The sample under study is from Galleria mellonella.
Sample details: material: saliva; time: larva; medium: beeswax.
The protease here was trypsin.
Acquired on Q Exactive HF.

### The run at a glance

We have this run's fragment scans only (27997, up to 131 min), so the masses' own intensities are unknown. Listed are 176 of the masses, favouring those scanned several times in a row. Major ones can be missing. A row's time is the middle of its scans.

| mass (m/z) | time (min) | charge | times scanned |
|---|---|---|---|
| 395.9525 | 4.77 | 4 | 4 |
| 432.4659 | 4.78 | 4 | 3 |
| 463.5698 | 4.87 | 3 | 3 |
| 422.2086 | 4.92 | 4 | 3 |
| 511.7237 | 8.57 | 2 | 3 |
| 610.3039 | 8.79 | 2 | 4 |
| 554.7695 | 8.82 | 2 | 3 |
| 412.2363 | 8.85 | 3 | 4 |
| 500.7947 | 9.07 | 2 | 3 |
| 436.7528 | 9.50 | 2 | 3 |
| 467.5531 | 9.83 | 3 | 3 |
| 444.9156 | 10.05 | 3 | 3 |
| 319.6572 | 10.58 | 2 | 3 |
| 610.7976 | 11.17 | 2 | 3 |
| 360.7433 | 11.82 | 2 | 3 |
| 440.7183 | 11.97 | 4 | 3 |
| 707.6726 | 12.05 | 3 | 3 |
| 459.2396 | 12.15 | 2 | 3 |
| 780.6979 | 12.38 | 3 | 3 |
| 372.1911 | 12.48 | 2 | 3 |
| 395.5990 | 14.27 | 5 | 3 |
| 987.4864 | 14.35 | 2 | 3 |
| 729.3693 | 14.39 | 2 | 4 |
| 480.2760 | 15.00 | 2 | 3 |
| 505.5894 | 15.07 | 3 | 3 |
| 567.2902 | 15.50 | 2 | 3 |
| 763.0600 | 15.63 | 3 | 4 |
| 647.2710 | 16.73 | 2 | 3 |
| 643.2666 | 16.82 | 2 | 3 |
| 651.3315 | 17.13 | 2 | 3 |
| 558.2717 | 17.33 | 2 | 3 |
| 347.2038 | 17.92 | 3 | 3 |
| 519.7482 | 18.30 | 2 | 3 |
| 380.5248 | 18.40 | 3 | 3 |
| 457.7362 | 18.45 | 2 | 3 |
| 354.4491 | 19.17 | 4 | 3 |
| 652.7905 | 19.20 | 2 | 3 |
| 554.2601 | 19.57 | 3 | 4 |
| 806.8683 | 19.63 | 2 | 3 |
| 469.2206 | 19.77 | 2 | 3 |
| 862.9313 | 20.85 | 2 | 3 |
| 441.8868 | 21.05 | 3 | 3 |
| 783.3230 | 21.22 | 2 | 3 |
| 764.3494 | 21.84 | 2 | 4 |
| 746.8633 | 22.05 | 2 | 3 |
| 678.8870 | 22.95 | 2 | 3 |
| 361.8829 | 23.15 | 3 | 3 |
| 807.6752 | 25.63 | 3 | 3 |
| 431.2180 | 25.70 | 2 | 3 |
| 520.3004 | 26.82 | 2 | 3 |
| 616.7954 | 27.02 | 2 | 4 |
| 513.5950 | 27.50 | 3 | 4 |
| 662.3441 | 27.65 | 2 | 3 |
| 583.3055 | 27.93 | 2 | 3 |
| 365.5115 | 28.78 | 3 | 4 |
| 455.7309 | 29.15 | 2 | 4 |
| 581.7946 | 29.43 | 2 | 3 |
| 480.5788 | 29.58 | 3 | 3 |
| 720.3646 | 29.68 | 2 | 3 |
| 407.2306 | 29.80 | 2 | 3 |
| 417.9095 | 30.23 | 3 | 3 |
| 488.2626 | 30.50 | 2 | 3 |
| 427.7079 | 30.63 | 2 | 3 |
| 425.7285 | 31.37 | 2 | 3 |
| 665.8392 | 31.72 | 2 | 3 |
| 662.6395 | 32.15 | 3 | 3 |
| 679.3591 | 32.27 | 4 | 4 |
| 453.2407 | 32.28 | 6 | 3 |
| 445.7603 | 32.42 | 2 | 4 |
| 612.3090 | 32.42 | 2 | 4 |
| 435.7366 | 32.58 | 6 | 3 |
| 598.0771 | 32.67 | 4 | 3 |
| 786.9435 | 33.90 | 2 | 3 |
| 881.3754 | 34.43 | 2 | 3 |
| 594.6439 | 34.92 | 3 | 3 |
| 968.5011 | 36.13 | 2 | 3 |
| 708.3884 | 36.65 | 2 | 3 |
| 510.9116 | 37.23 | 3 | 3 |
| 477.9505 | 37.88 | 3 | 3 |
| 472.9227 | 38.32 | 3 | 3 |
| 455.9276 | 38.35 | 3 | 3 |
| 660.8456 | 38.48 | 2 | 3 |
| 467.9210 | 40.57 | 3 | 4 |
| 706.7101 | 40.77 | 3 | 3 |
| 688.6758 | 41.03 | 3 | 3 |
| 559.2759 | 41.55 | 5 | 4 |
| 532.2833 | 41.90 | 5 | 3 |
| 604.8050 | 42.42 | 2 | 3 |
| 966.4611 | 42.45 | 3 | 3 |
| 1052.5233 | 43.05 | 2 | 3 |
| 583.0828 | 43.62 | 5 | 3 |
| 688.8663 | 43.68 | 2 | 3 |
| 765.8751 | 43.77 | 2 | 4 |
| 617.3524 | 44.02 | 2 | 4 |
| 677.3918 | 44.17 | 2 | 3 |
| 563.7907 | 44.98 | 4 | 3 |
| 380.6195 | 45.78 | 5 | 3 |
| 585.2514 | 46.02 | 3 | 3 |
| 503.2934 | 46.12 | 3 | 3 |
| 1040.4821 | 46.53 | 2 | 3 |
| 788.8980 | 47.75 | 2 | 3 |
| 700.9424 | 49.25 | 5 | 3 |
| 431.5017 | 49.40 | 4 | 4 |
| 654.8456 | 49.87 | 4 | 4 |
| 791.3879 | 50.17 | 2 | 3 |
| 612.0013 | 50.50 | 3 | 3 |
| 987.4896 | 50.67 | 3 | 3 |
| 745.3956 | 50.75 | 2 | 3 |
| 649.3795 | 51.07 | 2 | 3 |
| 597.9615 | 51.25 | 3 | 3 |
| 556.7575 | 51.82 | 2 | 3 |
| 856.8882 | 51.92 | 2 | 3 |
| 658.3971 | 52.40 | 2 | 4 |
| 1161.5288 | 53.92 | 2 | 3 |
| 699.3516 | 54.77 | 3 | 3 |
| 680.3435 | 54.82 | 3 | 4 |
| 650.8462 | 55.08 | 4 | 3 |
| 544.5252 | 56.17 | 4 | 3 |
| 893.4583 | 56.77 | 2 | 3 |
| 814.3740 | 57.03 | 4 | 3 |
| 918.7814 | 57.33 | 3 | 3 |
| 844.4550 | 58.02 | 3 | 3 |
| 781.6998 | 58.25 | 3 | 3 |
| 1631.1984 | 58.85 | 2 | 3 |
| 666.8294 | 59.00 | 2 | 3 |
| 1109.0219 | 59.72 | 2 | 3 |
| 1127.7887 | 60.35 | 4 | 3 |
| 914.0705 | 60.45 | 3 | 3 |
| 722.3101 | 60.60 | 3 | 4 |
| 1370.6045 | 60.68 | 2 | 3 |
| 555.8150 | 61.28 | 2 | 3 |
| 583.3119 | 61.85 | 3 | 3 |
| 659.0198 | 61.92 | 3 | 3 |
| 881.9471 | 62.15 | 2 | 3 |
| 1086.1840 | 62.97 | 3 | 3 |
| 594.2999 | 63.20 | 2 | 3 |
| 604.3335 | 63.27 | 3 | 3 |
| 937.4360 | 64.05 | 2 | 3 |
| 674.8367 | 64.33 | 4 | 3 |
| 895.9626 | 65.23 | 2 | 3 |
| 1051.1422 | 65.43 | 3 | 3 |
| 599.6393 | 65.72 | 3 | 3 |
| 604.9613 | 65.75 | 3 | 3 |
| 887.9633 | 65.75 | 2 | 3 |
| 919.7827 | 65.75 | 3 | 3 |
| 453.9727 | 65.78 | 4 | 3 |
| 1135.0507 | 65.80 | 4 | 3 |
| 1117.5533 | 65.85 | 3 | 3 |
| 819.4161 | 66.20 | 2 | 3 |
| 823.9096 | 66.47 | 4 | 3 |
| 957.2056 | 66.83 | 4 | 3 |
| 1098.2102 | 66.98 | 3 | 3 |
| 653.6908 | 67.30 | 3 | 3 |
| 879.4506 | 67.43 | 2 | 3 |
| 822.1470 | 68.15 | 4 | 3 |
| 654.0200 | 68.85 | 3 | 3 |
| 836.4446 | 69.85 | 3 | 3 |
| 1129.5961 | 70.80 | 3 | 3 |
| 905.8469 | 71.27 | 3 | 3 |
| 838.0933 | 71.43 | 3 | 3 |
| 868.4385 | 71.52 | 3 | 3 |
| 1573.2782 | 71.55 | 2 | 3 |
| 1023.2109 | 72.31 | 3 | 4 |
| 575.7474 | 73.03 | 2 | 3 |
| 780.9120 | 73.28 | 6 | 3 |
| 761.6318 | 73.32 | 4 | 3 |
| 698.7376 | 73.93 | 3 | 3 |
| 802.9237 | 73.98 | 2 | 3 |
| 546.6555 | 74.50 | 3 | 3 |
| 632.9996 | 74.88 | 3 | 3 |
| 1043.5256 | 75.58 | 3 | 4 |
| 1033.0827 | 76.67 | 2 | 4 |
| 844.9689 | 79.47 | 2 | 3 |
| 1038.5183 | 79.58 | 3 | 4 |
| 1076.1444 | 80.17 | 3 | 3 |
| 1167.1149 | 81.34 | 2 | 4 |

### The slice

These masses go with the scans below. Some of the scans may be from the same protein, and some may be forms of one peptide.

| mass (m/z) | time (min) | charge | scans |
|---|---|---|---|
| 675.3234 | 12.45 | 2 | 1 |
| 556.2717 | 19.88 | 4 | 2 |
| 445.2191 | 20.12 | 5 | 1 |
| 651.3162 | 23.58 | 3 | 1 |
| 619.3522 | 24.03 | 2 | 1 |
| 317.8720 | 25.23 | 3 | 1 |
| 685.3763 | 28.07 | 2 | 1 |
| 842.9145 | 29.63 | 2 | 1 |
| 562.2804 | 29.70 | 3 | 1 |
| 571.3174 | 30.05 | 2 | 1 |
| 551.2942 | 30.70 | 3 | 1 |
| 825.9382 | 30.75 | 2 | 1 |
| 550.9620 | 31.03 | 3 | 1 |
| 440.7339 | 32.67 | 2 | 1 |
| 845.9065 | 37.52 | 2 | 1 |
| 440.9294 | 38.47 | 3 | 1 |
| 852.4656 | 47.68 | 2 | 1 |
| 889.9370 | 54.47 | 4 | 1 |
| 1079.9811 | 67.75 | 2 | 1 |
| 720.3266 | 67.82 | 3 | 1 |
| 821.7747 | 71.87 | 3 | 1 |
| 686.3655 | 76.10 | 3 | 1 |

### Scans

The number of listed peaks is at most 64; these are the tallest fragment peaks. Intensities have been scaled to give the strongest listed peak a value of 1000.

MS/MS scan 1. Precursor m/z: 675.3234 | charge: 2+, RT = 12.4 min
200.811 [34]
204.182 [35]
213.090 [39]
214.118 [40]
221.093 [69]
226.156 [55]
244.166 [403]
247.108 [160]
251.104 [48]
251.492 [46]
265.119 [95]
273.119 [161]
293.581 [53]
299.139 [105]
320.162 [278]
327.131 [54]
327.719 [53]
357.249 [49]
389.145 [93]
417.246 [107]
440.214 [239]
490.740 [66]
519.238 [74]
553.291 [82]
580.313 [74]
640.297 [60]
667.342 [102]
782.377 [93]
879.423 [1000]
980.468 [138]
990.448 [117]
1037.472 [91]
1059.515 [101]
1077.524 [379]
Proposed sequence: TGNPTPDNSYGVK
Conf.: 99%
Source protein: Carboxylic ester hydrolase (LOC113510373, A0A6J1W9F9)
Labelled peaks:
internal YG 221.093
internal SY 251.104
b3+ 273.119
internal YGV 320.162
internal PDN 327.131
y8++ 440.214
y9++ 490.740
y6+ 667.342
y7+ 782.377
y8+ 879.423
y9+ 980.468
y10-H2O+ 1059.515
y10+ 1077.524

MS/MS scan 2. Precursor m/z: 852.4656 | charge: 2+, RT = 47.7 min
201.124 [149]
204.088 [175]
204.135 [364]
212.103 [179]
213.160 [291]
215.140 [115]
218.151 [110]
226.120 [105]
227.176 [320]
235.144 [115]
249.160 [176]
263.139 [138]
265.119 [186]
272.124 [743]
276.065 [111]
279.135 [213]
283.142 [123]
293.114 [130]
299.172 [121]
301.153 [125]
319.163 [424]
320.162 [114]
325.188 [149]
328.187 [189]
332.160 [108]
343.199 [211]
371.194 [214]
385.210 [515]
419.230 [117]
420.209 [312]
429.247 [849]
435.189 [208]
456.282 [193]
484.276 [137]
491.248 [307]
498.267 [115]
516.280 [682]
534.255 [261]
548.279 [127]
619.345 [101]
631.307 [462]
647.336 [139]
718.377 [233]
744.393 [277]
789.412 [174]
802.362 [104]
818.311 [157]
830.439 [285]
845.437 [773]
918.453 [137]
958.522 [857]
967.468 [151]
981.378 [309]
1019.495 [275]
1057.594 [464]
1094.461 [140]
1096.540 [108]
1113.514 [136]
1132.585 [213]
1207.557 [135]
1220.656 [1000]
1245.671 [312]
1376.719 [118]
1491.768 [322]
Proposed sequence: IVDGVYVITLDSPNAK
Conf.: 99%
Source protein: Trifunctional enzyme subunit alpha, mitochondrial (LOC113516862, A0A6J1WWS2)
Labelled peaks:
y2-NH3+ 201.124
internal PN 212.103
b2+ 213.160
internal IT 215.140
y2+ 218.151
internal VY-CO 235.144
internal VY 263.139
internal VDG 272.124
internal PNA 283.142
internal GVY 320.162
b3+ 328.187
internal VDGV 371.194
b4+ 385.210
internal GVYV 419.230
y4+ 429.247
internal DGVY 435.189
a5+ 456.282
b5+ 484.276
y5-H2O+ 498.267
y5+ 516.280
a6+ 619.345
y6+ 631.307
b6+ 647.336
y7+ 744.393
y8+ 845.437
y9+ 958.522
y10+ 1057.594
y11+ 1220.656
y14+ 1491.768

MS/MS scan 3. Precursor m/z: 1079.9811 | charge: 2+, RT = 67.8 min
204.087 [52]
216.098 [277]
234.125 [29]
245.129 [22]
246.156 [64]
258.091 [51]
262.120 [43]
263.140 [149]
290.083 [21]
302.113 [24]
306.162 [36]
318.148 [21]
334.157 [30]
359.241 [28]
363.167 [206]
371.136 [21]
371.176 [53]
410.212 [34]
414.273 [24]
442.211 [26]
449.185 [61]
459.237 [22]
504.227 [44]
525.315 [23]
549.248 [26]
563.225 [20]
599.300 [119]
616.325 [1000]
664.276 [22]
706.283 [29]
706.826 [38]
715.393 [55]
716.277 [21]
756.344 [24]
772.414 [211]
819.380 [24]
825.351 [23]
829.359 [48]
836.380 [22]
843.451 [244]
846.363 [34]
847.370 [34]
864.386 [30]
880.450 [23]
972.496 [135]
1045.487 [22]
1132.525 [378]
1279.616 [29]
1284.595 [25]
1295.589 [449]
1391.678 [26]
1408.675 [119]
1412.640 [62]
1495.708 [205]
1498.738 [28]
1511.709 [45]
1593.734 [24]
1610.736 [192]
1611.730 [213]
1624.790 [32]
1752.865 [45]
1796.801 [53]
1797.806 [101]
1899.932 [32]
Proposed sequence: TNFWDSLYC(cam)EAGVPC(cam)IAR
Conf.: 90%
Source protein: Carboxylic ester hydrolase (LOC113510373, A0A6J1W9F9)
Labelled peaks:
b2+ 216.098
internal NF-CO 234.125
y2+ 246.156
internal PC(cam) 258.091
internal NF 262.120
internal C(cam)E 290.083
internal WD 302.113
internal FW-CO 306.162
internal FW 334.157
y3+ 359.241
b3+ 363.167
internal PC(cam)I 371.176
internal PC(cam)IA 442.211
internal FWD 449.185
b4+ 549.248
internal NFWD 563.225
y5-NH3+ 599.300
y5+ 616.325
b5+ 664.276
y6+ 715.393
y7+ 772.414
y8+ 843.451
b7-NH3+ 847.370
b7+ 864.386
y9+ 972.496
y10+ 1132.525
y11+ 1295.589
y12+ 1408.675
y13+ 1495.708
y14+ 1610.736
y14+ isotope 1611.730
y15+ 1796.801
y15+ isotope 1797.806

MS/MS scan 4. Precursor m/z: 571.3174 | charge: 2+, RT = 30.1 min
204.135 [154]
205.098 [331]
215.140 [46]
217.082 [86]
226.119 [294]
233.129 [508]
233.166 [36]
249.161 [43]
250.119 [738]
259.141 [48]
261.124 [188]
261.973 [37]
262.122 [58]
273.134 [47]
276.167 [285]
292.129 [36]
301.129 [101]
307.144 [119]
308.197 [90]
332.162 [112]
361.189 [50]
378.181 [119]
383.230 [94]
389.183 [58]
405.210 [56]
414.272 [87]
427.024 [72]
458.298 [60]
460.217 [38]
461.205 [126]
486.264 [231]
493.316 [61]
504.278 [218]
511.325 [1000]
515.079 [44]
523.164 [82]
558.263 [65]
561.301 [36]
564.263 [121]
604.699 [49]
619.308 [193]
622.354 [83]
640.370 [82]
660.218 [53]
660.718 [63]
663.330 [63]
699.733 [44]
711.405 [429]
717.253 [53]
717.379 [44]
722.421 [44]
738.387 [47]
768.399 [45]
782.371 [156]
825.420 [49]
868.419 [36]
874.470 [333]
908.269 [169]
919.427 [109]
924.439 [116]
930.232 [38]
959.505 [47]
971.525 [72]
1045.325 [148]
Proposed sequence: GIPYAEPPIGK
Conf.: 99%
Source protein: Carboxylic ester hydrolase (LOC113510373, A0A6J1W9F9)
Labelled peaks:
y2+ 204.135
internal PPI 308.197
internal PYA 332.162
y4+ 414.272
internal PYAE 461.205
y9++ 486.264
y5+ 511.325
y6-H2O+ 622.354
y6+ 640.370
y7+ 711.405
b8+ 825.420
y8+ 874.470
y9+ 971.525
Probable co-eluting peptide: SEGGFVWAC(cam)K [z=2] - b2+ 217.082, y2+ 307.144, y3+ 378.181, y4+ 564.263, y5+ 663.330, y8+ 924.439

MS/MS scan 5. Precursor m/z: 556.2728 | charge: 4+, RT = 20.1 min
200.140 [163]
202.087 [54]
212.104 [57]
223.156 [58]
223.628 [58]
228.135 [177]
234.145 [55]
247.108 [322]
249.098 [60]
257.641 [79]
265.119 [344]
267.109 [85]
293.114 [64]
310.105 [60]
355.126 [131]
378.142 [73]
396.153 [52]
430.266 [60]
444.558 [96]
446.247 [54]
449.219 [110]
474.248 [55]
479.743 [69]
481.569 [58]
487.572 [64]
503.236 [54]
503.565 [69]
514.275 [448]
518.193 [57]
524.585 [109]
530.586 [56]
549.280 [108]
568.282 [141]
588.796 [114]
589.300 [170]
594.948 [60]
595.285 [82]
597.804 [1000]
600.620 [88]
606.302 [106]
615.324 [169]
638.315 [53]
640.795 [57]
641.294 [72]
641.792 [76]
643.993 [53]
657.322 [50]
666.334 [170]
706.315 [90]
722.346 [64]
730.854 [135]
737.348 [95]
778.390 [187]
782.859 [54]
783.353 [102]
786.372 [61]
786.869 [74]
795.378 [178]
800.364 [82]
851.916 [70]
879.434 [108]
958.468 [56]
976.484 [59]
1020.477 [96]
Proposed sequence: EYLNLEEHPTVGHAADRDR
Conf.: 99%
Source protein: Carboxylic ester hydrolase (LOC113510373, A0A6J1W9F9)
Labelled peaks:
internal LN-CO 200.140
y3++ 223.628
internal LN 228.135
internal EH-H2O 249.098
a2+ 265.119
internal EH 267.109
b2+ 293.114
internal EEH-H2O 378.142
internal EEH 396.153
y12+++ 444.558
y3+ 446.247
y8++ 449.219
y13+++ 487.572
y14+++ 530.586
y10++ 549.280
y15+++ 568.282
y11-H2O++ 588.796
y11++ 597.804
y16+++ 606.302
y17+++ 643.993
y12-H2O++ 657.322
y12++ 666.334
y13-NH3++ 722.346
y13++ 730.854
y14-H2O++ 786.372
b14-H2O++ 786.869
y14++ 795.378
y15++ 851.916

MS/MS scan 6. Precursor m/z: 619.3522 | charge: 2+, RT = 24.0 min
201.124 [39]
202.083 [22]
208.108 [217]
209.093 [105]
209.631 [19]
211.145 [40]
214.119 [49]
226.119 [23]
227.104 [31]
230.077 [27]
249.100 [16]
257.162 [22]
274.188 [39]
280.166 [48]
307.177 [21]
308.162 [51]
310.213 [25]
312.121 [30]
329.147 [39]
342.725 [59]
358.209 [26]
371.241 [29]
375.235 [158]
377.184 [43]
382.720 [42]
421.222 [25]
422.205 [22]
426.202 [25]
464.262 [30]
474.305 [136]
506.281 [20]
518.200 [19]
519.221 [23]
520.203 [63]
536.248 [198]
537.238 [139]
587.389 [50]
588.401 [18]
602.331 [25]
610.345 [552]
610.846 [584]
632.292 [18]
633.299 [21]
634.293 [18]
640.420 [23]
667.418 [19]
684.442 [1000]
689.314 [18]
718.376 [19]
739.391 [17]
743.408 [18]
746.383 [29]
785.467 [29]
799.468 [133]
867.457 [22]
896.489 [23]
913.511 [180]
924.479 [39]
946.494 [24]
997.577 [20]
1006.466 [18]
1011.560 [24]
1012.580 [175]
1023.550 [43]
Proposed sequence: QPVNDPIVTVR
Conf.: 99%
Source protein: Carboxylic ester hydrolase (LOC113510373, A0A6J1W9F9)
Labelled peaks:
internal VT 201.124
internal ND-CO 202.083
b2-H2O+ 208.108
b2-NH3+ 209.093
internal PI 211.145
internal VN 214.119
b2+ 226.119
internal ND 230.077
y2-NH3+ 257.162
y2+ 274.188
b3-H2O+ 307.177
b3-NH3+ 308.162
internal PIV 310.213
internal VND 329.147
y6++ 342.725
y3-NH3+ 358.209
y3+ 375.235
b4-H2O+ 421.222
b4-NH3+ 422.205
internal PVND 426.202
y4+ 474.305
b5-H2O+ 536.248
y5+ 587.389
prec-H2O++ 610.345
prec-H2O++ isotope 610.846
b6-H2O+ 633.299
y6-NH3+ 667.418
y6+ 684.442
b7-H2O+ 746.383
y7+ 799.468
y8-NH3+ 896.489
y8+ 913.511
b9-H2O+ 946.494
y9+ 1012.580

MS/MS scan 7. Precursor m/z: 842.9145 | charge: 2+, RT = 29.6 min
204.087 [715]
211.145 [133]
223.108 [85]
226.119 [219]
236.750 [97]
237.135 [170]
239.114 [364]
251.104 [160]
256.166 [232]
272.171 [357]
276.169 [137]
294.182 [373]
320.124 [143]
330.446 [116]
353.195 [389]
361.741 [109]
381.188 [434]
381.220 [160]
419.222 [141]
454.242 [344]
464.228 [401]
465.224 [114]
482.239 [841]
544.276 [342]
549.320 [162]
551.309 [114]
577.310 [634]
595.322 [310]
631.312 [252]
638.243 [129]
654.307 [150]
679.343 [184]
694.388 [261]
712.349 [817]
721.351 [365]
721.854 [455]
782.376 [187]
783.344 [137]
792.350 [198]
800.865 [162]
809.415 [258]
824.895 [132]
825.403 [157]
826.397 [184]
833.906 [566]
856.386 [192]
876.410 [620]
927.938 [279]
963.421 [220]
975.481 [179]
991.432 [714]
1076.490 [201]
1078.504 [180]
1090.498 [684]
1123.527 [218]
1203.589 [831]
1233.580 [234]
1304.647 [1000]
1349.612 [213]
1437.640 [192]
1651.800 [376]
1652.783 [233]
Proposed sequence: GSVHTLVDGSTSYSFK
Conf.: 99%
Source protein: Carboxylic ester hydrolase (LOC113510373, A0A6J1W9F9)
Labelled peaks:
internal SY-CO 223.108
b3-H2O+ 226.119
internal VH 237.135
internal HT 239.114
internal SY 251.104
y2-H2O+ 276.169
y2+ 294.182
a4+ 353.195
b4+ 381.188
y3+ 381.220
a5+ 454.242
b5-H2O+ 464.228
b5+ 482.239
y4+ 544.276
b6-H2O+ 577.310
b6+ 595.322
y5+ 631.312
b7+ 694.388
y13-H2O++ 712.349
y13++ 721.351
y13++ isotope 721.854
b8+ 809.415
prec-H2O++ 833.906
y8+ 876.410
y9+ 991.432
y10+ 1090.498
b12-H2O+ 1123.527
y11+ 1203.589
y12+ 1304.647

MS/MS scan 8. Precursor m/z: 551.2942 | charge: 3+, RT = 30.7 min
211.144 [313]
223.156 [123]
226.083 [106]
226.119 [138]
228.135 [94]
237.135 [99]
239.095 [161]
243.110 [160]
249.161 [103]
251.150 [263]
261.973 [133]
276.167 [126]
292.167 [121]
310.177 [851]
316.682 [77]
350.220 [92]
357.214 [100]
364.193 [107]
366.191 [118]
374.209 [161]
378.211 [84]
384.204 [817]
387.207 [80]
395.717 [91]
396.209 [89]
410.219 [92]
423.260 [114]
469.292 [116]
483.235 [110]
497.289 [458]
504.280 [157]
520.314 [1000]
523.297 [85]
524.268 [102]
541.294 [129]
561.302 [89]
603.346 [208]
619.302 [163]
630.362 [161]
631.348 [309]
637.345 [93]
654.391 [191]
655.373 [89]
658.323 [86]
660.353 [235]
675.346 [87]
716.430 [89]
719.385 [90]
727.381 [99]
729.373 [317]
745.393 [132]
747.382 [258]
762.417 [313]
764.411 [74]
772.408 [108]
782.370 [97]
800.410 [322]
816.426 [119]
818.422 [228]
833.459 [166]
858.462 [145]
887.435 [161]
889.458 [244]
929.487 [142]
Proposed sequence: FVHLYSAANQPIYK picked at isotope +1
Conf.: 99%
Source protein: Carboxylic ester hydrolase (LOC113510373, A0A6J1W9F9)
Labelled peaks:
internal PI 211.144
internal HL-CO 223.156
internal QP 226.119
internal VH 237.135
internal NQ 243.110
internal HL 251.150
y2-H2O+ 292.167
y2+ 310.177
internal VHL 350.220
b3-H2O+ 366.191
internal PIY 374.209
b3+ 384.204
y3+ 423.260
a4+ 469.292
b4+ 497.289
y4+ 520.314
y5-NH3+ 631.348
b5+ 660.353
a6+ 719.385
b6-H2O+ 729.373
y6-NH3+ 745.393
b6+ 747.382
y6+ 762.417
b7-H2O+ 800.410
y7-NH3+ 816.426
b7+ 818.422
y7+ 833.459
b8+ 889.458

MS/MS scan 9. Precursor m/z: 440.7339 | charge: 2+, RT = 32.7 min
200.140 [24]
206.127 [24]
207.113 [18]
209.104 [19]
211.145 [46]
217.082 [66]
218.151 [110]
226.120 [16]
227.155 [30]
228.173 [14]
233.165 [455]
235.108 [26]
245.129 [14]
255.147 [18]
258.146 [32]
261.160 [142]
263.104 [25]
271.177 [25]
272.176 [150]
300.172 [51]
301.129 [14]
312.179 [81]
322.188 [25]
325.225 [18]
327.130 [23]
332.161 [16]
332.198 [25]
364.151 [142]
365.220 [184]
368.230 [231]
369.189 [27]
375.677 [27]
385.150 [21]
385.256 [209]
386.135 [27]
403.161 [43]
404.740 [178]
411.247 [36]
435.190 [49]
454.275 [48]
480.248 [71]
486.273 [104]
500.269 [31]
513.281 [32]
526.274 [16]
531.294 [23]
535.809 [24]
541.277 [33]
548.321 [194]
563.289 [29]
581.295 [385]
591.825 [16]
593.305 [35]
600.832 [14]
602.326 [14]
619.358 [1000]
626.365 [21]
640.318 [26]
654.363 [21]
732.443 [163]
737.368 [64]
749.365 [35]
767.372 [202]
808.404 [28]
Proposed sequence: LWTDFAK
Conf.: 99%
Source protein: Carboxylic ester hydrolase (LOC113510373, A0A6J1W9F9)
Labelled peaks:
y2-H2O+ 200.140
y2+ 218.151
a2+ 272.176
b2+ 300.172
internal TDF 364.151
y3+ 365.220
y6-NH3++ 375.677
internal WTD-H2O 385.150
internal WTD 403.161
internal TDFA 435.190
y4+ 480.248
y5-H2O+ 563.289
y5+ 581.295
y6-H2O+ 749.365
y6+ 767.372
Probable co-eluting peptide: FLAYPLR [z=2] - b2+ 261.160, b3+ 332.198, y3+ 385.256, y4+ 548.321, y5+ 619.358, y6+ 732.443

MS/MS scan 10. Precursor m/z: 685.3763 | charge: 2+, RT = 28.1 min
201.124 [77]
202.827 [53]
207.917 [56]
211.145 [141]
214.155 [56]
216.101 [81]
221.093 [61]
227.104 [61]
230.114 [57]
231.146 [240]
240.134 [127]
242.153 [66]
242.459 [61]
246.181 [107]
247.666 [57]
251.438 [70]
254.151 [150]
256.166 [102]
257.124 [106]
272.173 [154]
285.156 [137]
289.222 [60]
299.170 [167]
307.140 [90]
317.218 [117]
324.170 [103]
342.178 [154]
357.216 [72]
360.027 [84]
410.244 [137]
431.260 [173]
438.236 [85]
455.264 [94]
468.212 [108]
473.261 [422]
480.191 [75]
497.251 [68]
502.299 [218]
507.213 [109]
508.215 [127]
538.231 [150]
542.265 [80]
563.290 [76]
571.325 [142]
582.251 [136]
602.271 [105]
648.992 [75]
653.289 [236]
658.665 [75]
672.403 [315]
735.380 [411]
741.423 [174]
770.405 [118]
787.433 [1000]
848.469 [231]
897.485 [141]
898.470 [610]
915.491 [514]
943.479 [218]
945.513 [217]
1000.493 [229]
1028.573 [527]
Proposed sequence: GVGQIQN(deam)GLANAVK
Conf.: 99%
Source protein: Trifunctional enzyme subunit alpha, mitochondrial (LOC113516862, A0A6J1WWS2)
Labelled peaks:
y2+ 246.181
internal ANA 257.124
internal VGQ 285.156
internal GQI 299.170
y3+ 317.218
b4-H2O+ 324.170
b4+ 342.178
y4+ 431.260
b5-NH3+ 438.236
b5+ 455.264
y5+ 502.299
y7+ 672.403
y8-NH3+ 770.405
y8+ 787.433
y9-NH3+ 898.470
y9+ 915.491
y10+ 1028.573

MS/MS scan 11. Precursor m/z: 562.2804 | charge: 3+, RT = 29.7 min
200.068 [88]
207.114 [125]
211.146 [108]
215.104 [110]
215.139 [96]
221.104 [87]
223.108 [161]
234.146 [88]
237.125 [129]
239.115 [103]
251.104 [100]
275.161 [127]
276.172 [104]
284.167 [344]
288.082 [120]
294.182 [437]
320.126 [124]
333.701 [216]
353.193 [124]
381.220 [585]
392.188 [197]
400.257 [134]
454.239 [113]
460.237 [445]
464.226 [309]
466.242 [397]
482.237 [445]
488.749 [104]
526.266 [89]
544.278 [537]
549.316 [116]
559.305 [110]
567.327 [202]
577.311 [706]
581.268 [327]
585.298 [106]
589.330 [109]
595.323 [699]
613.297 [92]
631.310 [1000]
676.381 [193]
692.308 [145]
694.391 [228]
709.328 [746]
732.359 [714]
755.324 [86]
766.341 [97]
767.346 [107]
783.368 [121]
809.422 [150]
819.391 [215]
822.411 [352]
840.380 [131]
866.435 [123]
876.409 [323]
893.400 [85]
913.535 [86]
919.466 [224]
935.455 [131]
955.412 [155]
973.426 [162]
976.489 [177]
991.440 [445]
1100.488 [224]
Same neutral mass as scan 7, in a different charge state and at about the same time. Recurring here: scan 7's b6+, b7+, b8+, y2+, y4+, y5+, y8+ and y9+.
Proposed sequence: GSVHTLVDGSTSYSFK
Conf.: 99%
Source protein: Carboxylic ester hydrolase (LOC113510373, A0A6J1W9F9)
Labelled peaks:
internal VD 215.104
internal TL 215.139
internal HT-H2O 221.104
internal SY-CO 223.108
internal HT 239.115
internal SY 251.104
y2-H2O+ 276.172
y2+ 294.182
a5+ 454.239
b5-H2O+ 464.226
b5+ 482.237
y4-H2O+ 526.266
y4+ 544.278
a6+ 567.327
b6-H2O+ 577.311
b6+ 595.323
y5-H2O+ 613.297
y5+ 631.310
b7-H2O+ 676.381
b7+ 694.391
y6+ 732.359
b8+ 809.422
y7+ 819.391
b9+ 866.435
y8+ 876.409
b10-H2O+ 935.455
y9-H2O+ 973.426
y9+ 991.440

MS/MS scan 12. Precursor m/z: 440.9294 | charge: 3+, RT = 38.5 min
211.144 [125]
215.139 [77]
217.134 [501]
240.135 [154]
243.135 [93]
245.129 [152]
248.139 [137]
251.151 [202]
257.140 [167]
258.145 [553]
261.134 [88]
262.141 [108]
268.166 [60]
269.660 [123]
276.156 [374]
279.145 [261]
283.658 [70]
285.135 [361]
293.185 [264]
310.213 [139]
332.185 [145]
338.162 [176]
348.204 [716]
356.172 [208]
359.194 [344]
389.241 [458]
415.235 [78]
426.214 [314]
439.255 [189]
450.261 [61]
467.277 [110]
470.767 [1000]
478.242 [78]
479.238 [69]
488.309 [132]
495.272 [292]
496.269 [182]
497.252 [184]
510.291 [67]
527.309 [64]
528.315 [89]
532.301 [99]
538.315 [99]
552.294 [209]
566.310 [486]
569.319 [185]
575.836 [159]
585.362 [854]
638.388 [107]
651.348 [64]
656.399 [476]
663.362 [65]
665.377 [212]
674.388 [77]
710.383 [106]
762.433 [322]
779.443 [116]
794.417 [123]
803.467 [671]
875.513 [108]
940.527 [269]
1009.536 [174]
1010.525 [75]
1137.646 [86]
Proposed sequence: GLPIHFAPVIEK
Conf.: 99%
Source protein: Carboxylic ester hydrolase (LOC113510373, A0A6J1W9F9)
Labelled peaks:
internal LP 211.144
internal IE-CO 215.139
internal IE 243.135
internal IH 251.151
internal HF-CO 257.140
y2-H2O+ 258.145
b3+ 268.166
y2+ 276.156
internal HF 285.135
y5++ 293.185
internal PVI 310.213
internal PIH 348.204
internal HFA 356.172
y3+ 389.241
internal PVIE 439.255
y8++ 470.767
y4+ 488.309
internal PIHF 495.272
y9++ 527.309
internal PIHFA 566.310
y10++ 575.836
y5+ 585.362
y6-H2O+ 638.388
y6+ 656.399
internal PIHFAP 663.362
b6+ 665.377
y7+ 803.467
y8+ 940.527
Probable co-eluting peptide: GLPFPIKGEITIHPDK [z=4] - y2+ 262.141, y3+ 359.194, b4+ 415.235, y6+ 710.383, y9+ 1009.536

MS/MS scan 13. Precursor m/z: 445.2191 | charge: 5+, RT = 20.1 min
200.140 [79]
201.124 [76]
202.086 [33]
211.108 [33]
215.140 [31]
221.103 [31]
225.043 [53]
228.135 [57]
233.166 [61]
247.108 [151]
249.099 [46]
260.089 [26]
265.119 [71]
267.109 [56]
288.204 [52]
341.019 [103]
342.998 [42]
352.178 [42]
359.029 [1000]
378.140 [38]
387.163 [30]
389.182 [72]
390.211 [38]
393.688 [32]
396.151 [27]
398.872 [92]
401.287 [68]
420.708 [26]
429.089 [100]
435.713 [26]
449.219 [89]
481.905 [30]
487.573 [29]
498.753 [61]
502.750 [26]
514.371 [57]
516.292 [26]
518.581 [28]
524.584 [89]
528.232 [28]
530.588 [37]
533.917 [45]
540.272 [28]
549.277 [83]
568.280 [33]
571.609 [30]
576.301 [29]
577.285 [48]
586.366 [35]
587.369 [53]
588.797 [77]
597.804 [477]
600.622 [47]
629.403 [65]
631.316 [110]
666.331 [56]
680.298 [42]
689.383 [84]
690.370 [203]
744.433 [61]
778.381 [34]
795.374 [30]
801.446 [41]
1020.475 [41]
Same neutral mass as scan 5, at another charge and at about the same time. Shared peaks include scan 5's y8++, y10++, y11++, y12++, y13+++, y14++, y14+++ and y15+++.
Proposed sequence: EYLNLEEHPTVGHAADRDR
Conf.: 99%
Source protein: Carboxylic ester hydrolase (LOC113510373, A0A6J1W9F9)
Labelled peaks:
a2+ 265.119
y6++ 352.178
internal EEH-H2O 378.140
internal DRD 387.163
internal EEH 396.151
y11+++ 398.872
y7++ 420.708
y8++ 449.219
y13+++ 487.573
y9++ 498.753
y14+++ 530.588
y10-H2O++ 540.272
y10++ 549.277
y15+++ 568.280
y11-H2O++ 588.797
y11++ 597.804
y12++ 666.331
y14++ 795.374

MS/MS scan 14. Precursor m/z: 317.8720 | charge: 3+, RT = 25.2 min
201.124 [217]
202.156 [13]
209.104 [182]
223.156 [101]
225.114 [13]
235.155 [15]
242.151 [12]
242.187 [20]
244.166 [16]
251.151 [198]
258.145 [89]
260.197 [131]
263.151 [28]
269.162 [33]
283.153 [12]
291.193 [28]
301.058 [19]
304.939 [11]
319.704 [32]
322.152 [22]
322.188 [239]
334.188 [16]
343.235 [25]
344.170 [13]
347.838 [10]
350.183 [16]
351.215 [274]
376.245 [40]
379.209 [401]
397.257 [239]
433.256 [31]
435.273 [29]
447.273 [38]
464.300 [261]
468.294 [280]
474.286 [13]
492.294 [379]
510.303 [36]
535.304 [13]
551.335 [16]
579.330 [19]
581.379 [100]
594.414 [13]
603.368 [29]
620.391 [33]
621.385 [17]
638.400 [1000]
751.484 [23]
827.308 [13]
Proposed sequence: ISLGLAHLK
Conf.: 99%
Source protein: Carboxylic ester hydrolase (LOC113510373, A0A6J1W9F9)
Labelled peaks:
b2+ 201.124
internal AH 209.104
internal HL-CO 223.156
internal GLA 242.151
y2-H2O+ 242.187
internal HL 251.151
internal SLG 258.145
y2+ 260.197
y5++ 291.193
y6++ 319.704
internal LAH 322.188
y7++ 376.245
internal GLAH 379.209
y3+ 397.257
internal LAHL 435.273
y4+ 468.294
y5+ 581.379
y6+ 638.400
y7+ 751.484

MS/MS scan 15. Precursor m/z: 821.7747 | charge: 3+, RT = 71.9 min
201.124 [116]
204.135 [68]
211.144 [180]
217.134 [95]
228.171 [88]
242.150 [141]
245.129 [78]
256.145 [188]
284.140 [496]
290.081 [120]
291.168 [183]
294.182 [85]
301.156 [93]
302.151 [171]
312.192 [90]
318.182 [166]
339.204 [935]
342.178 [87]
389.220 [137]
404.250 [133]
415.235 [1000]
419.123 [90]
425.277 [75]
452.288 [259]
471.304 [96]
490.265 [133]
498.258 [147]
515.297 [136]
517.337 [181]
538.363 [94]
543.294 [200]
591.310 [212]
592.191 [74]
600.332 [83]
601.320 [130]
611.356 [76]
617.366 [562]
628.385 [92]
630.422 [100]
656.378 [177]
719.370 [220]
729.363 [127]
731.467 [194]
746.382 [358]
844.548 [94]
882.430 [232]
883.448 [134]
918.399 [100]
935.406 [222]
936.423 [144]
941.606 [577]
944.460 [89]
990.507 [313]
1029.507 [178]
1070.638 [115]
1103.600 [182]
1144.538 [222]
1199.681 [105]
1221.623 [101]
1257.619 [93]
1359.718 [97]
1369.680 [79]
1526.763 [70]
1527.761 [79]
Proposed sequence: KFNNIEPFLC(cam)EEPLTILLSGK picked at isotope +1
Conf.: 99%
Source protein: Carboxylic ester hydrolase (LOC113510373, A0A6J1W9F9)
Labelled peaks:
y2+ 204.135
y3+ 291.168
internal PLT-H2O 294.182
internal PLT 312.192
internal NNI 342.178
y4+ 404.250
internal C(cam)EE 419.123
internal PLTI 425.277
y9++ 471.304
y5+ 517.337
internal PLTIL 538.363
b9-H2O++ 543.294
y6+ 630.422
b6-NH3+ 729.363
y7+ 731.467
b6+ 746.382
y8+ 844.548
y9+ 941.606
b8+ 990.507
y10+ 1070.638
b9+ 1103.600
y11+ 1199.681
y12+ 1359.718

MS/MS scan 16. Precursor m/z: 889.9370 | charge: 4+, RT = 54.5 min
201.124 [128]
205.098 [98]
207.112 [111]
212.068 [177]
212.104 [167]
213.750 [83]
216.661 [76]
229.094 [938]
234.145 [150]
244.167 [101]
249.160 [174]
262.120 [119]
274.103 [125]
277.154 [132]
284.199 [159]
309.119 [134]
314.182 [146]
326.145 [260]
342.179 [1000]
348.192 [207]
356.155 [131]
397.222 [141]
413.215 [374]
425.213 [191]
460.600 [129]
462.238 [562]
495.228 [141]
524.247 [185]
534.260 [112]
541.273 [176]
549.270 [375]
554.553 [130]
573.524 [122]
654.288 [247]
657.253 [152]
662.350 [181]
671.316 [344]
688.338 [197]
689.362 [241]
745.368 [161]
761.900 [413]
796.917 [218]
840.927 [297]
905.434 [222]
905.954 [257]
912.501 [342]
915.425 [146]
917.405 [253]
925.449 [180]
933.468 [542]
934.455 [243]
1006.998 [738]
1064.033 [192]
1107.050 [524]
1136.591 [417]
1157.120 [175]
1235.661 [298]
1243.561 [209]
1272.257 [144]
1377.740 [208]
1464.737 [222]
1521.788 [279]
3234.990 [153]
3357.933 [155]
Proposed sequence: NNIAQFGGDPNNVSIFGESAGSAAVSHHLLSPMSK picked at isotope +3
Conf.: 55%
Next best: NNIAQFGGDPN(deam)NVSIFGESAGSAAVSHHLLSPMSK picked at isotope +2 (25%); NNIAQFGGDPNN(deam)VSIFGESAGSAAVSHHLLSPMSK picked at isotope +2 (20%)
Deamidation and a 13C precursor both add about 1 Da.
Source protein: Carboxylic ester hydrolase (LOC113510373, A0A6J1W9F9)
Labelled peaks (best match):
internal SI 201.124
internal FG 205.098
b2-NH3+ 212.068
internal PN 212.104
b2+ 229.094
y2+ 234.145
internal FGG 262.120
internal GES 274.103
a3+ 314.182
internal PNN 326.145
b3+ 342.179
internal SIF 348.192
b4+ 413.215
internal PNNV 425.213
y4+ 462.238
b5-NH3+ 524.247
b5+ 541.273
y5+ 549.270
y6+ 662.350
b6-NH3+ 671.316
b6+ 688.338
y13++ 689.362
b7+ 745.368
y16++ 796.917
y8+ 912.501
b9+ 917.405
y19++ 933.468
y20++ 1006.998
y22++ 1107.050
y10+ 1136.591
y11+ 1235.661
y13+ 1377.740
y15+ 1521.788

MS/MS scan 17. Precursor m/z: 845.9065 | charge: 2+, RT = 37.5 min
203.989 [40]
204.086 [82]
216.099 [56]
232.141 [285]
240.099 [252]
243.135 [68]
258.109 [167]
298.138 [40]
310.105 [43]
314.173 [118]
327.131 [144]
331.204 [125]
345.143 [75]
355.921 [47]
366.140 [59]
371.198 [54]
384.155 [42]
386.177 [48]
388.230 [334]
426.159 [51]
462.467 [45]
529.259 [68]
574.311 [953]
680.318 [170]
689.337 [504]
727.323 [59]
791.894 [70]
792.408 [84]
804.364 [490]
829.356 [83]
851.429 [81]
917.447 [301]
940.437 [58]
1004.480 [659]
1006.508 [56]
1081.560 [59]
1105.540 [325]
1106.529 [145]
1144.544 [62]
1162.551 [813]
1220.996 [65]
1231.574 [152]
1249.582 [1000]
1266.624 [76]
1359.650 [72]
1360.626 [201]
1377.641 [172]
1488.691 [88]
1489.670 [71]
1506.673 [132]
Proposed sequence: AIEQSGTSIDDWGVGR
Conf.: 99%
Source protein: Carboxylic ester hydrolase (LOC113510373, A0A6J1W9F9)
Labelled peaks:
internal QS 216.099
y2+ 232.141
internal EQ-H2O 240.099
internal IE 243.135
internal EQ 258.109
b3+ 314.173
internal EQS-H2O 327.131
internal EQS 345.143
y4+ 388.230
b5+ 529.259
y5+ 574.311
y13-H2O++ 680.318
y6+ 689.337
y7+ 804.364
y8+ 917.447
y9+ 1004.480
y11-H2O+ 1144.544
y11+ 1162.551
y12-H2O+ 1231.574
y12+ 1249.582
y13+ 1377.641
y14-NH3+ 1489.670
y14+ 1506.673

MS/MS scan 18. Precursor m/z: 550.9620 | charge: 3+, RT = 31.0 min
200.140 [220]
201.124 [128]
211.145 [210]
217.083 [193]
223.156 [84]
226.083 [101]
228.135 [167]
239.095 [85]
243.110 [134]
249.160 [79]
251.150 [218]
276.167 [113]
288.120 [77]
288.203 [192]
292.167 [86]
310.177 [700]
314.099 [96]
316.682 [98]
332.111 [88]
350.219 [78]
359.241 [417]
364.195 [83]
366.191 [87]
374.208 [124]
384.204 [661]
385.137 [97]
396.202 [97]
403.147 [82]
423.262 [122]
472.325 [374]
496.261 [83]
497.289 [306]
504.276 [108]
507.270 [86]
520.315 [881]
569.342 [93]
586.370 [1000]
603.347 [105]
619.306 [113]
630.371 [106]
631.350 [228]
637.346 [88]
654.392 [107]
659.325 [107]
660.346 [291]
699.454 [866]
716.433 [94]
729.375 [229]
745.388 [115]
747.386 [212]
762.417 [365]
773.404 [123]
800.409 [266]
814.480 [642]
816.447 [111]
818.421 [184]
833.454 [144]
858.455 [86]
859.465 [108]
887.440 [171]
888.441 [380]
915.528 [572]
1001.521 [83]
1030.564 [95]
Proposed sequence: FVHLYSAANQPIYK
Conf.: 99%
Source protein: Carboxylic ester hydrolase (LOC113510373, A0A6J1W9F9)
Labelled peaks:
y2-H2O+ 292.167
y2+ 310.177
internal VHL 350.219
b3-H2O+ 366.191
internal PIY 374.208
b3+ 384.204
y3+ 423.262
y9++ 496.261
b4+ 497.289
y4+ 520.315
y5-NH3+ 631.350
b5+ 660.346
b6-H2O+ 729.375
y6-NH3+ 745.388
b6+ 747.386
y6+ 762.417
b7-H2O+ 800.409
b7+ 818.421
y7+ 833.454

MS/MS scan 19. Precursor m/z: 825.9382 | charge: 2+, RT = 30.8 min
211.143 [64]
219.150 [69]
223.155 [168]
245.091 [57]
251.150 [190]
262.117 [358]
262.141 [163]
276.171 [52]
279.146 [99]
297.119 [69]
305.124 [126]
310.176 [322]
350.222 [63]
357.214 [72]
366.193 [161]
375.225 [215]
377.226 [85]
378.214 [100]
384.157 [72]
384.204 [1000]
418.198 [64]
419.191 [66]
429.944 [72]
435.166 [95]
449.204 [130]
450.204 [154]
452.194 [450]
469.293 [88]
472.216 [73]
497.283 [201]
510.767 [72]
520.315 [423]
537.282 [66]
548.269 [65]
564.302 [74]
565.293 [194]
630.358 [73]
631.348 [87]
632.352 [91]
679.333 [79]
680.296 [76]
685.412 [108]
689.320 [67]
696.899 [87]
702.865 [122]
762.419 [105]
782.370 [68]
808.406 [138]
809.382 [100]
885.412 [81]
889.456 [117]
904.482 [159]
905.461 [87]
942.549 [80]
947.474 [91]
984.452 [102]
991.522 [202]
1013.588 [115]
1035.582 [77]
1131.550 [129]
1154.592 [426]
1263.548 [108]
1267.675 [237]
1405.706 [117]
Same neutral mass as scan 18, in a different charge state and at about the same time. Shared peaks include that scan's b3+, b4+, y2+, y4+ and y6+.
Proposed sequence: FVHLYSAANQPIYK
Conf.: 99%
Source protein: Carboxylic ester hydrolase (LOC113510373, A0A6J1W9F9)
Labelled peaks:
internal PI 211.143
a2+ 219.150
internal HL-CO 223.155
internal HL 251.150
y2+ 310.176
internal VHL 350.222
b3-H2O+ 366.193
b3+ 384.204
a4+ 469.293
b4+ 497.283
y4+ 520.315
y5-NH3+ 631.348
y12++ 702.865
y6+ 762.419
b8+ 889.456
y8+ 904.482
y9+ 991.522
b10+ 1131.550
y10+ 1154.592
y11+ 1267.675

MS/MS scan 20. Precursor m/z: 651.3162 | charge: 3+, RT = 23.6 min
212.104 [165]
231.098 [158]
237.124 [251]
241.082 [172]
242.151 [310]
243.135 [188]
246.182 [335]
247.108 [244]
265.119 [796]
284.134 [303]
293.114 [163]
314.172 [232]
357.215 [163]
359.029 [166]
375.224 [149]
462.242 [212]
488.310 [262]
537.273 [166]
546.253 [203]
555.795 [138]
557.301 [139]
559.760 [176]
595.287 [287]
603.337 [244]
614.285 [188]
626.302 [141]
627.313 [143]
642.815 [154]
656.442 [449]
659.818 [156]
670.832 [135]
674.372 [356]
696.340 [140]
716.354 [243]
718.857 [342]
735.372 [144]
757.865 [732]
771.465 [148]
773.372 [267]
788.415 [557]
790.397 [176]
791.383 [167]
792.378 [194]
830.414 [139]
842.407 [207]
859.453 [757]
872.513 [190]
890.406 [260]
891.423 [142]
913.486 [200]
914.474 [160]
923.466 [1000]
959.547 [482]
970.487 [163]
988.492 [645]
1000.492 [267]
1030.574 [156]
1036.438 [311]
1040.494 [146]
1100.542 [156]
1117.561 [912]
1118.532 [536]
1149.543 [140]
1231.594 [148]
Proposed sequence: EYLNLEEHPTVGHAADR picked at isotope +1
Conf.: 95%
Next best: EYLN(deam)LEEHPTVGHAADR (5%)
Deamidation and a 13C precursor both add about 1 Da.
Source protein: Carboxylic ester hydrolase (LOC113510373, A0A6J1W9F9)
Labelled peaks (best match):
a2+ 265.119
b2+ 293.114
y9++ 462.242
y11++ 595.287
y6+ 626.302
y12++ 659.818
y13++ 716.354
y14++ 773.372
b7+ 891.423
y9+ 923.466

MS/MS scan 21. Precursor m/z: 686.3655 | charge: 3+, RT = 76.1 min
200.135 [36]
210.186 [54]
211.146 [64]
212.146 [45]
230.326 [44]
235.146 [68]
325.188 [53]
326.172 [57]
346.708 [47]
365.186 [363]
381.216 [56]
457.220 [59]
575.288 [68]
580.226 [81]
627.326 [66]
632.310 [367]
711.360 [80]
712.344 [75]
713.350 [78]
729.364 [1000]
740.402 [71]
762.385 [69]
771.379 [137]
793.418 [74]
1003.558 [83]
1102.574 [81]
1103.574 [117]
Proposed sequence: TGFGLPEVMLGLLPGGGGTQR
Conf.: 60%
Source protein: Trifunctional enzyme subunit alpha, mitochondrial (LOC113516862, A0A6J1WWS2), if the peptide is right
Labelled peaks:
internal LP 211.146
internal LPGG 325.188
internal PEV 326.172
y8++ 365.186
y6+ 575.288
y7+ 632.310
y8-H2O+ 711.360
y8-NH3+ 712.344
y8+ 729.364

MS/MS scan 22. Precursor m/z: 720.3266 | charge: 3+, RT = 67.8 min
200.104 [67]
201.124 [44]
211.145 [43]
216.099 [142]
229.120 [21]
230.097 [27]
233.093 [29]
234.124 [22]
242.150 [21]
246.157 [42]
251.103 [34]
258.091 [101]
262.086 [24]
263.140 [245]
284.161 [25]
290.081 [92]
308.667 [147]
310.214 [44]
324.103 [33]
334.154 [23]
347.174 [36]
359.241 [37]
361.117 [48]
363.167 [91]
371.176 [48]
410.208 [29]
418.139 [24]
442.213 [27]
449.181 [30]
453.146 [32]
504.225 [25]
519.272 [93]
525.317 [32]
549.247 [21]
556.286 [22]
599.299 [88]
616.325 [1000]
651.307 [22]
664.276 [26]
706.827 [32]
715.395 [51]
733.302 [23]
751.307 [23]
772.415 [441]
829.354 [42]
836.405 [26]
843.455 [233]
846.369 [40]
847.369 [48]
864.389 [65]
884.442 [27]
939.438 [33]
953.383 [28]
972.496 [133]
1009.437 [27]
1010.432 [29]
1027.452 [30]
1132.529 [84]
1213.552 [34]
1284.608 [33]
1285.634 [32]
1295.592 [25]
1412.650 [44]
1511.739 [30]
The same neutral mass as scan 3, in a different charge state and at about the same time. Shared peaks include that scan's y3+, y5+, y6+, y7+, y8+, y9+, y10+ and y11+.
Proposed sequence: TNFWDSLYC(cam)EAGVPC(cam)IAR
Conf.: 90%
Source protein: Carboxylic ester hydrolase (LOC113510373, A0A6J1W9F9)
Labelled peaks:
internal SL 201.124
b2+ 216.099
internal PC(cam)-CO 230.097
y2+ 246.157
internal PC(cam) 258.091
internal C(cam)E-CO 262.086
internal C(cam)E 290.081
y5++ 308.667
internal YC(cam) 324.103
internal FW 334.154
y3+ 359.241
internal C(cam)EA 361.117
b3+ 363.167
internal PC(cam)I 371.176
internal C(cam)EAG 418.139
internal PC(cam)IA 442.213
internal FWD 449.181
internal YC(cam)E 453.146
y4+ 519.272
b4+ 549.247
y5-NH3+ 599.299
y5+ 616.325
b5+ 664.276
y6+ 715.395
b6-H2O+ 733.302
b6+ 751.307
y7+ 772.415
y8+ 843.455
b7-NH3+ 847.369
b7+ 864.389
y9+ 972.496
b8-H2O+ 1009.437
b8-NH3+ 1010.432
b8+ 1027.452
y10+ 1132.529
y11+ 1295.592

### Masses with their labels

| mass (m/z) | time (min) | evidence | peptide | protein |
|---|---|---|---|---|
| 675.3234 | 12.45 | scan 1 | TGNPTPDNSYGVK | Carboxylic ester hydrolase (A0A6J1W9F9) |
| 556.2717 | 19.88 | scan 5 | EYLNLEEHPTVGHAADRDR | Carboxylic ester hydrolase (A0A6J1W9F9) |
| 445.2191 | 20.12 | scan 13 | EYLNLEEHPTVGHAADRDR | Carboxylic ester hydrolase (A0A6J1W9F9) |
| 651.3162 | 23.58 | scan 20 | EYLNLEEHPTVGHAADR picked at isotope +1 | Carboxylic ester hydrolase (A0A6J1W9F9) |
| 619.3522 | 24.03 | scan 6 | QPVNDPIVTVR | Carboxylic ester hydrolase (A0A6J1W9F9) |
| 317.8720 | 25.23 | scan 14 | ISLGLAHLK | Carboxylic ester hydrolase (A0A6J1W9F9) |
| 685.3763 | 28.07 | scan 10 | GVGQIQN(deam)GLANAVK | Trifunctional enzyme subunit alpha, mitochondrial (A0A6J1WWS2) |
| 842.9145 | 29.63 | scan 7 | GSVHTLVDGSTSYSFK | Carboxylic ester hydrolase (A0A6J1W9F9) |
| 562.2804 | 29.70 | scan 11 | GSVHTLVDGSTSYSFK | Carboxylic ester hydrolase (A0A6J1W9F9) |
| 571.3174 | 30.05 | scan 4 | GIPYAEPPIGK | Carboxylic ester hydrolase (A0A6J1W9F9) |
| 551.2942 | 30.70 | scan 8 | FVHLYSAANQPIYK picked at isotope +1 | Carboxylic ester hydrolase (A0A6J1W9F9) |
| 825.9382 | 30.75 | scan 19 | FVHLYSAANQPIYK | Carboxylic ester hydrolase (A0A6J1W9F9) |
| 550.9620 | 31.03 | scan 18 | FVHLYSAANQPIYK | Carboxylic ester hydrolase (A0A6J1W9F9) |
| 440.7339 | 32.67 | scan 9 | LWTDFAK | Carboxylic ester hydrolase (A0A6J1W9F9) |
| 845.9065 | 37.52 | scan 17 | AIEQSGTSIDDWGVGR | Carboxylic ester hydrolase (A0A6J1W9F9) |
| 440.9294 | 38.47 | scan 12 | GLPIHFAPVIEK | Carboxylic ester hydrolase (A0A6J1W9F9) |
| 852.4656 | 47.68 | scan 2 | IVDGVYVITLDSPNAK | Trifunctional enzyme subunit alpha, mitochondrial (A0A6J1WWS2) |
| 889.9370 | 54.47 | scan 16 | NNIAQFGGDPNNVSIFGESAGSAAVSHHLLSPMSK picked at isotope +3 (uncertain) | Carboxylic ester hydrolase (A0A6J1W9F9) |
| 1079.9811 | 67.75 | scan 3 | TNFWDSLYC(cam)EAGVPC(cam)IAR | Carboxylic ester hydrolase (A0A6J1W9F9) |
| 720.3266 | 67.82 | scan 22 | TNFWDSLYC(cam)EAGVPC(cam)IAR | Carboxylic ester hydrolase (A0A6J1W9F9) |
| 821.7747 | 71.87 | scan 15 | KFNNIEPFLC(cam)EEPLTILLSGK picked at isotope +1 | Carboxylic ester hydrolase (A0A6J1W9F9) |
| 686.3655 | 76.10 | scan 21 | TGFGLPEVMLGLLPGGGGTQR (uncertain) | Trifunctional enzyme subunit alpha, mitochondrial (A0A6J1WWS2), if the peptide is right |

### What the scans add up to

- Scans 1, 3, 4, 5, 6, 7, 8, 9, 11, 12, 13, 14, 15, 16, 17, 18, 19, 20 and 22: 14 peptides of Carboxylic ester hydrolase (LOC113510373, A0A6J1W9F9). These scans cover residues 27-37, 43-69, 198-232, 238-253, 304-336, 427-440, 454-462, 499-518 and 528-564 of its 567 residues.
- Scans 2 and 10: 2 peptides of Trifunctional enzyme subunit alpha, mitochondrial (LOC113516862, A0A6J1WWS2). These scans cover residues 44-59 and 400-413 of its 764 residues. Scan 21 may belong here too.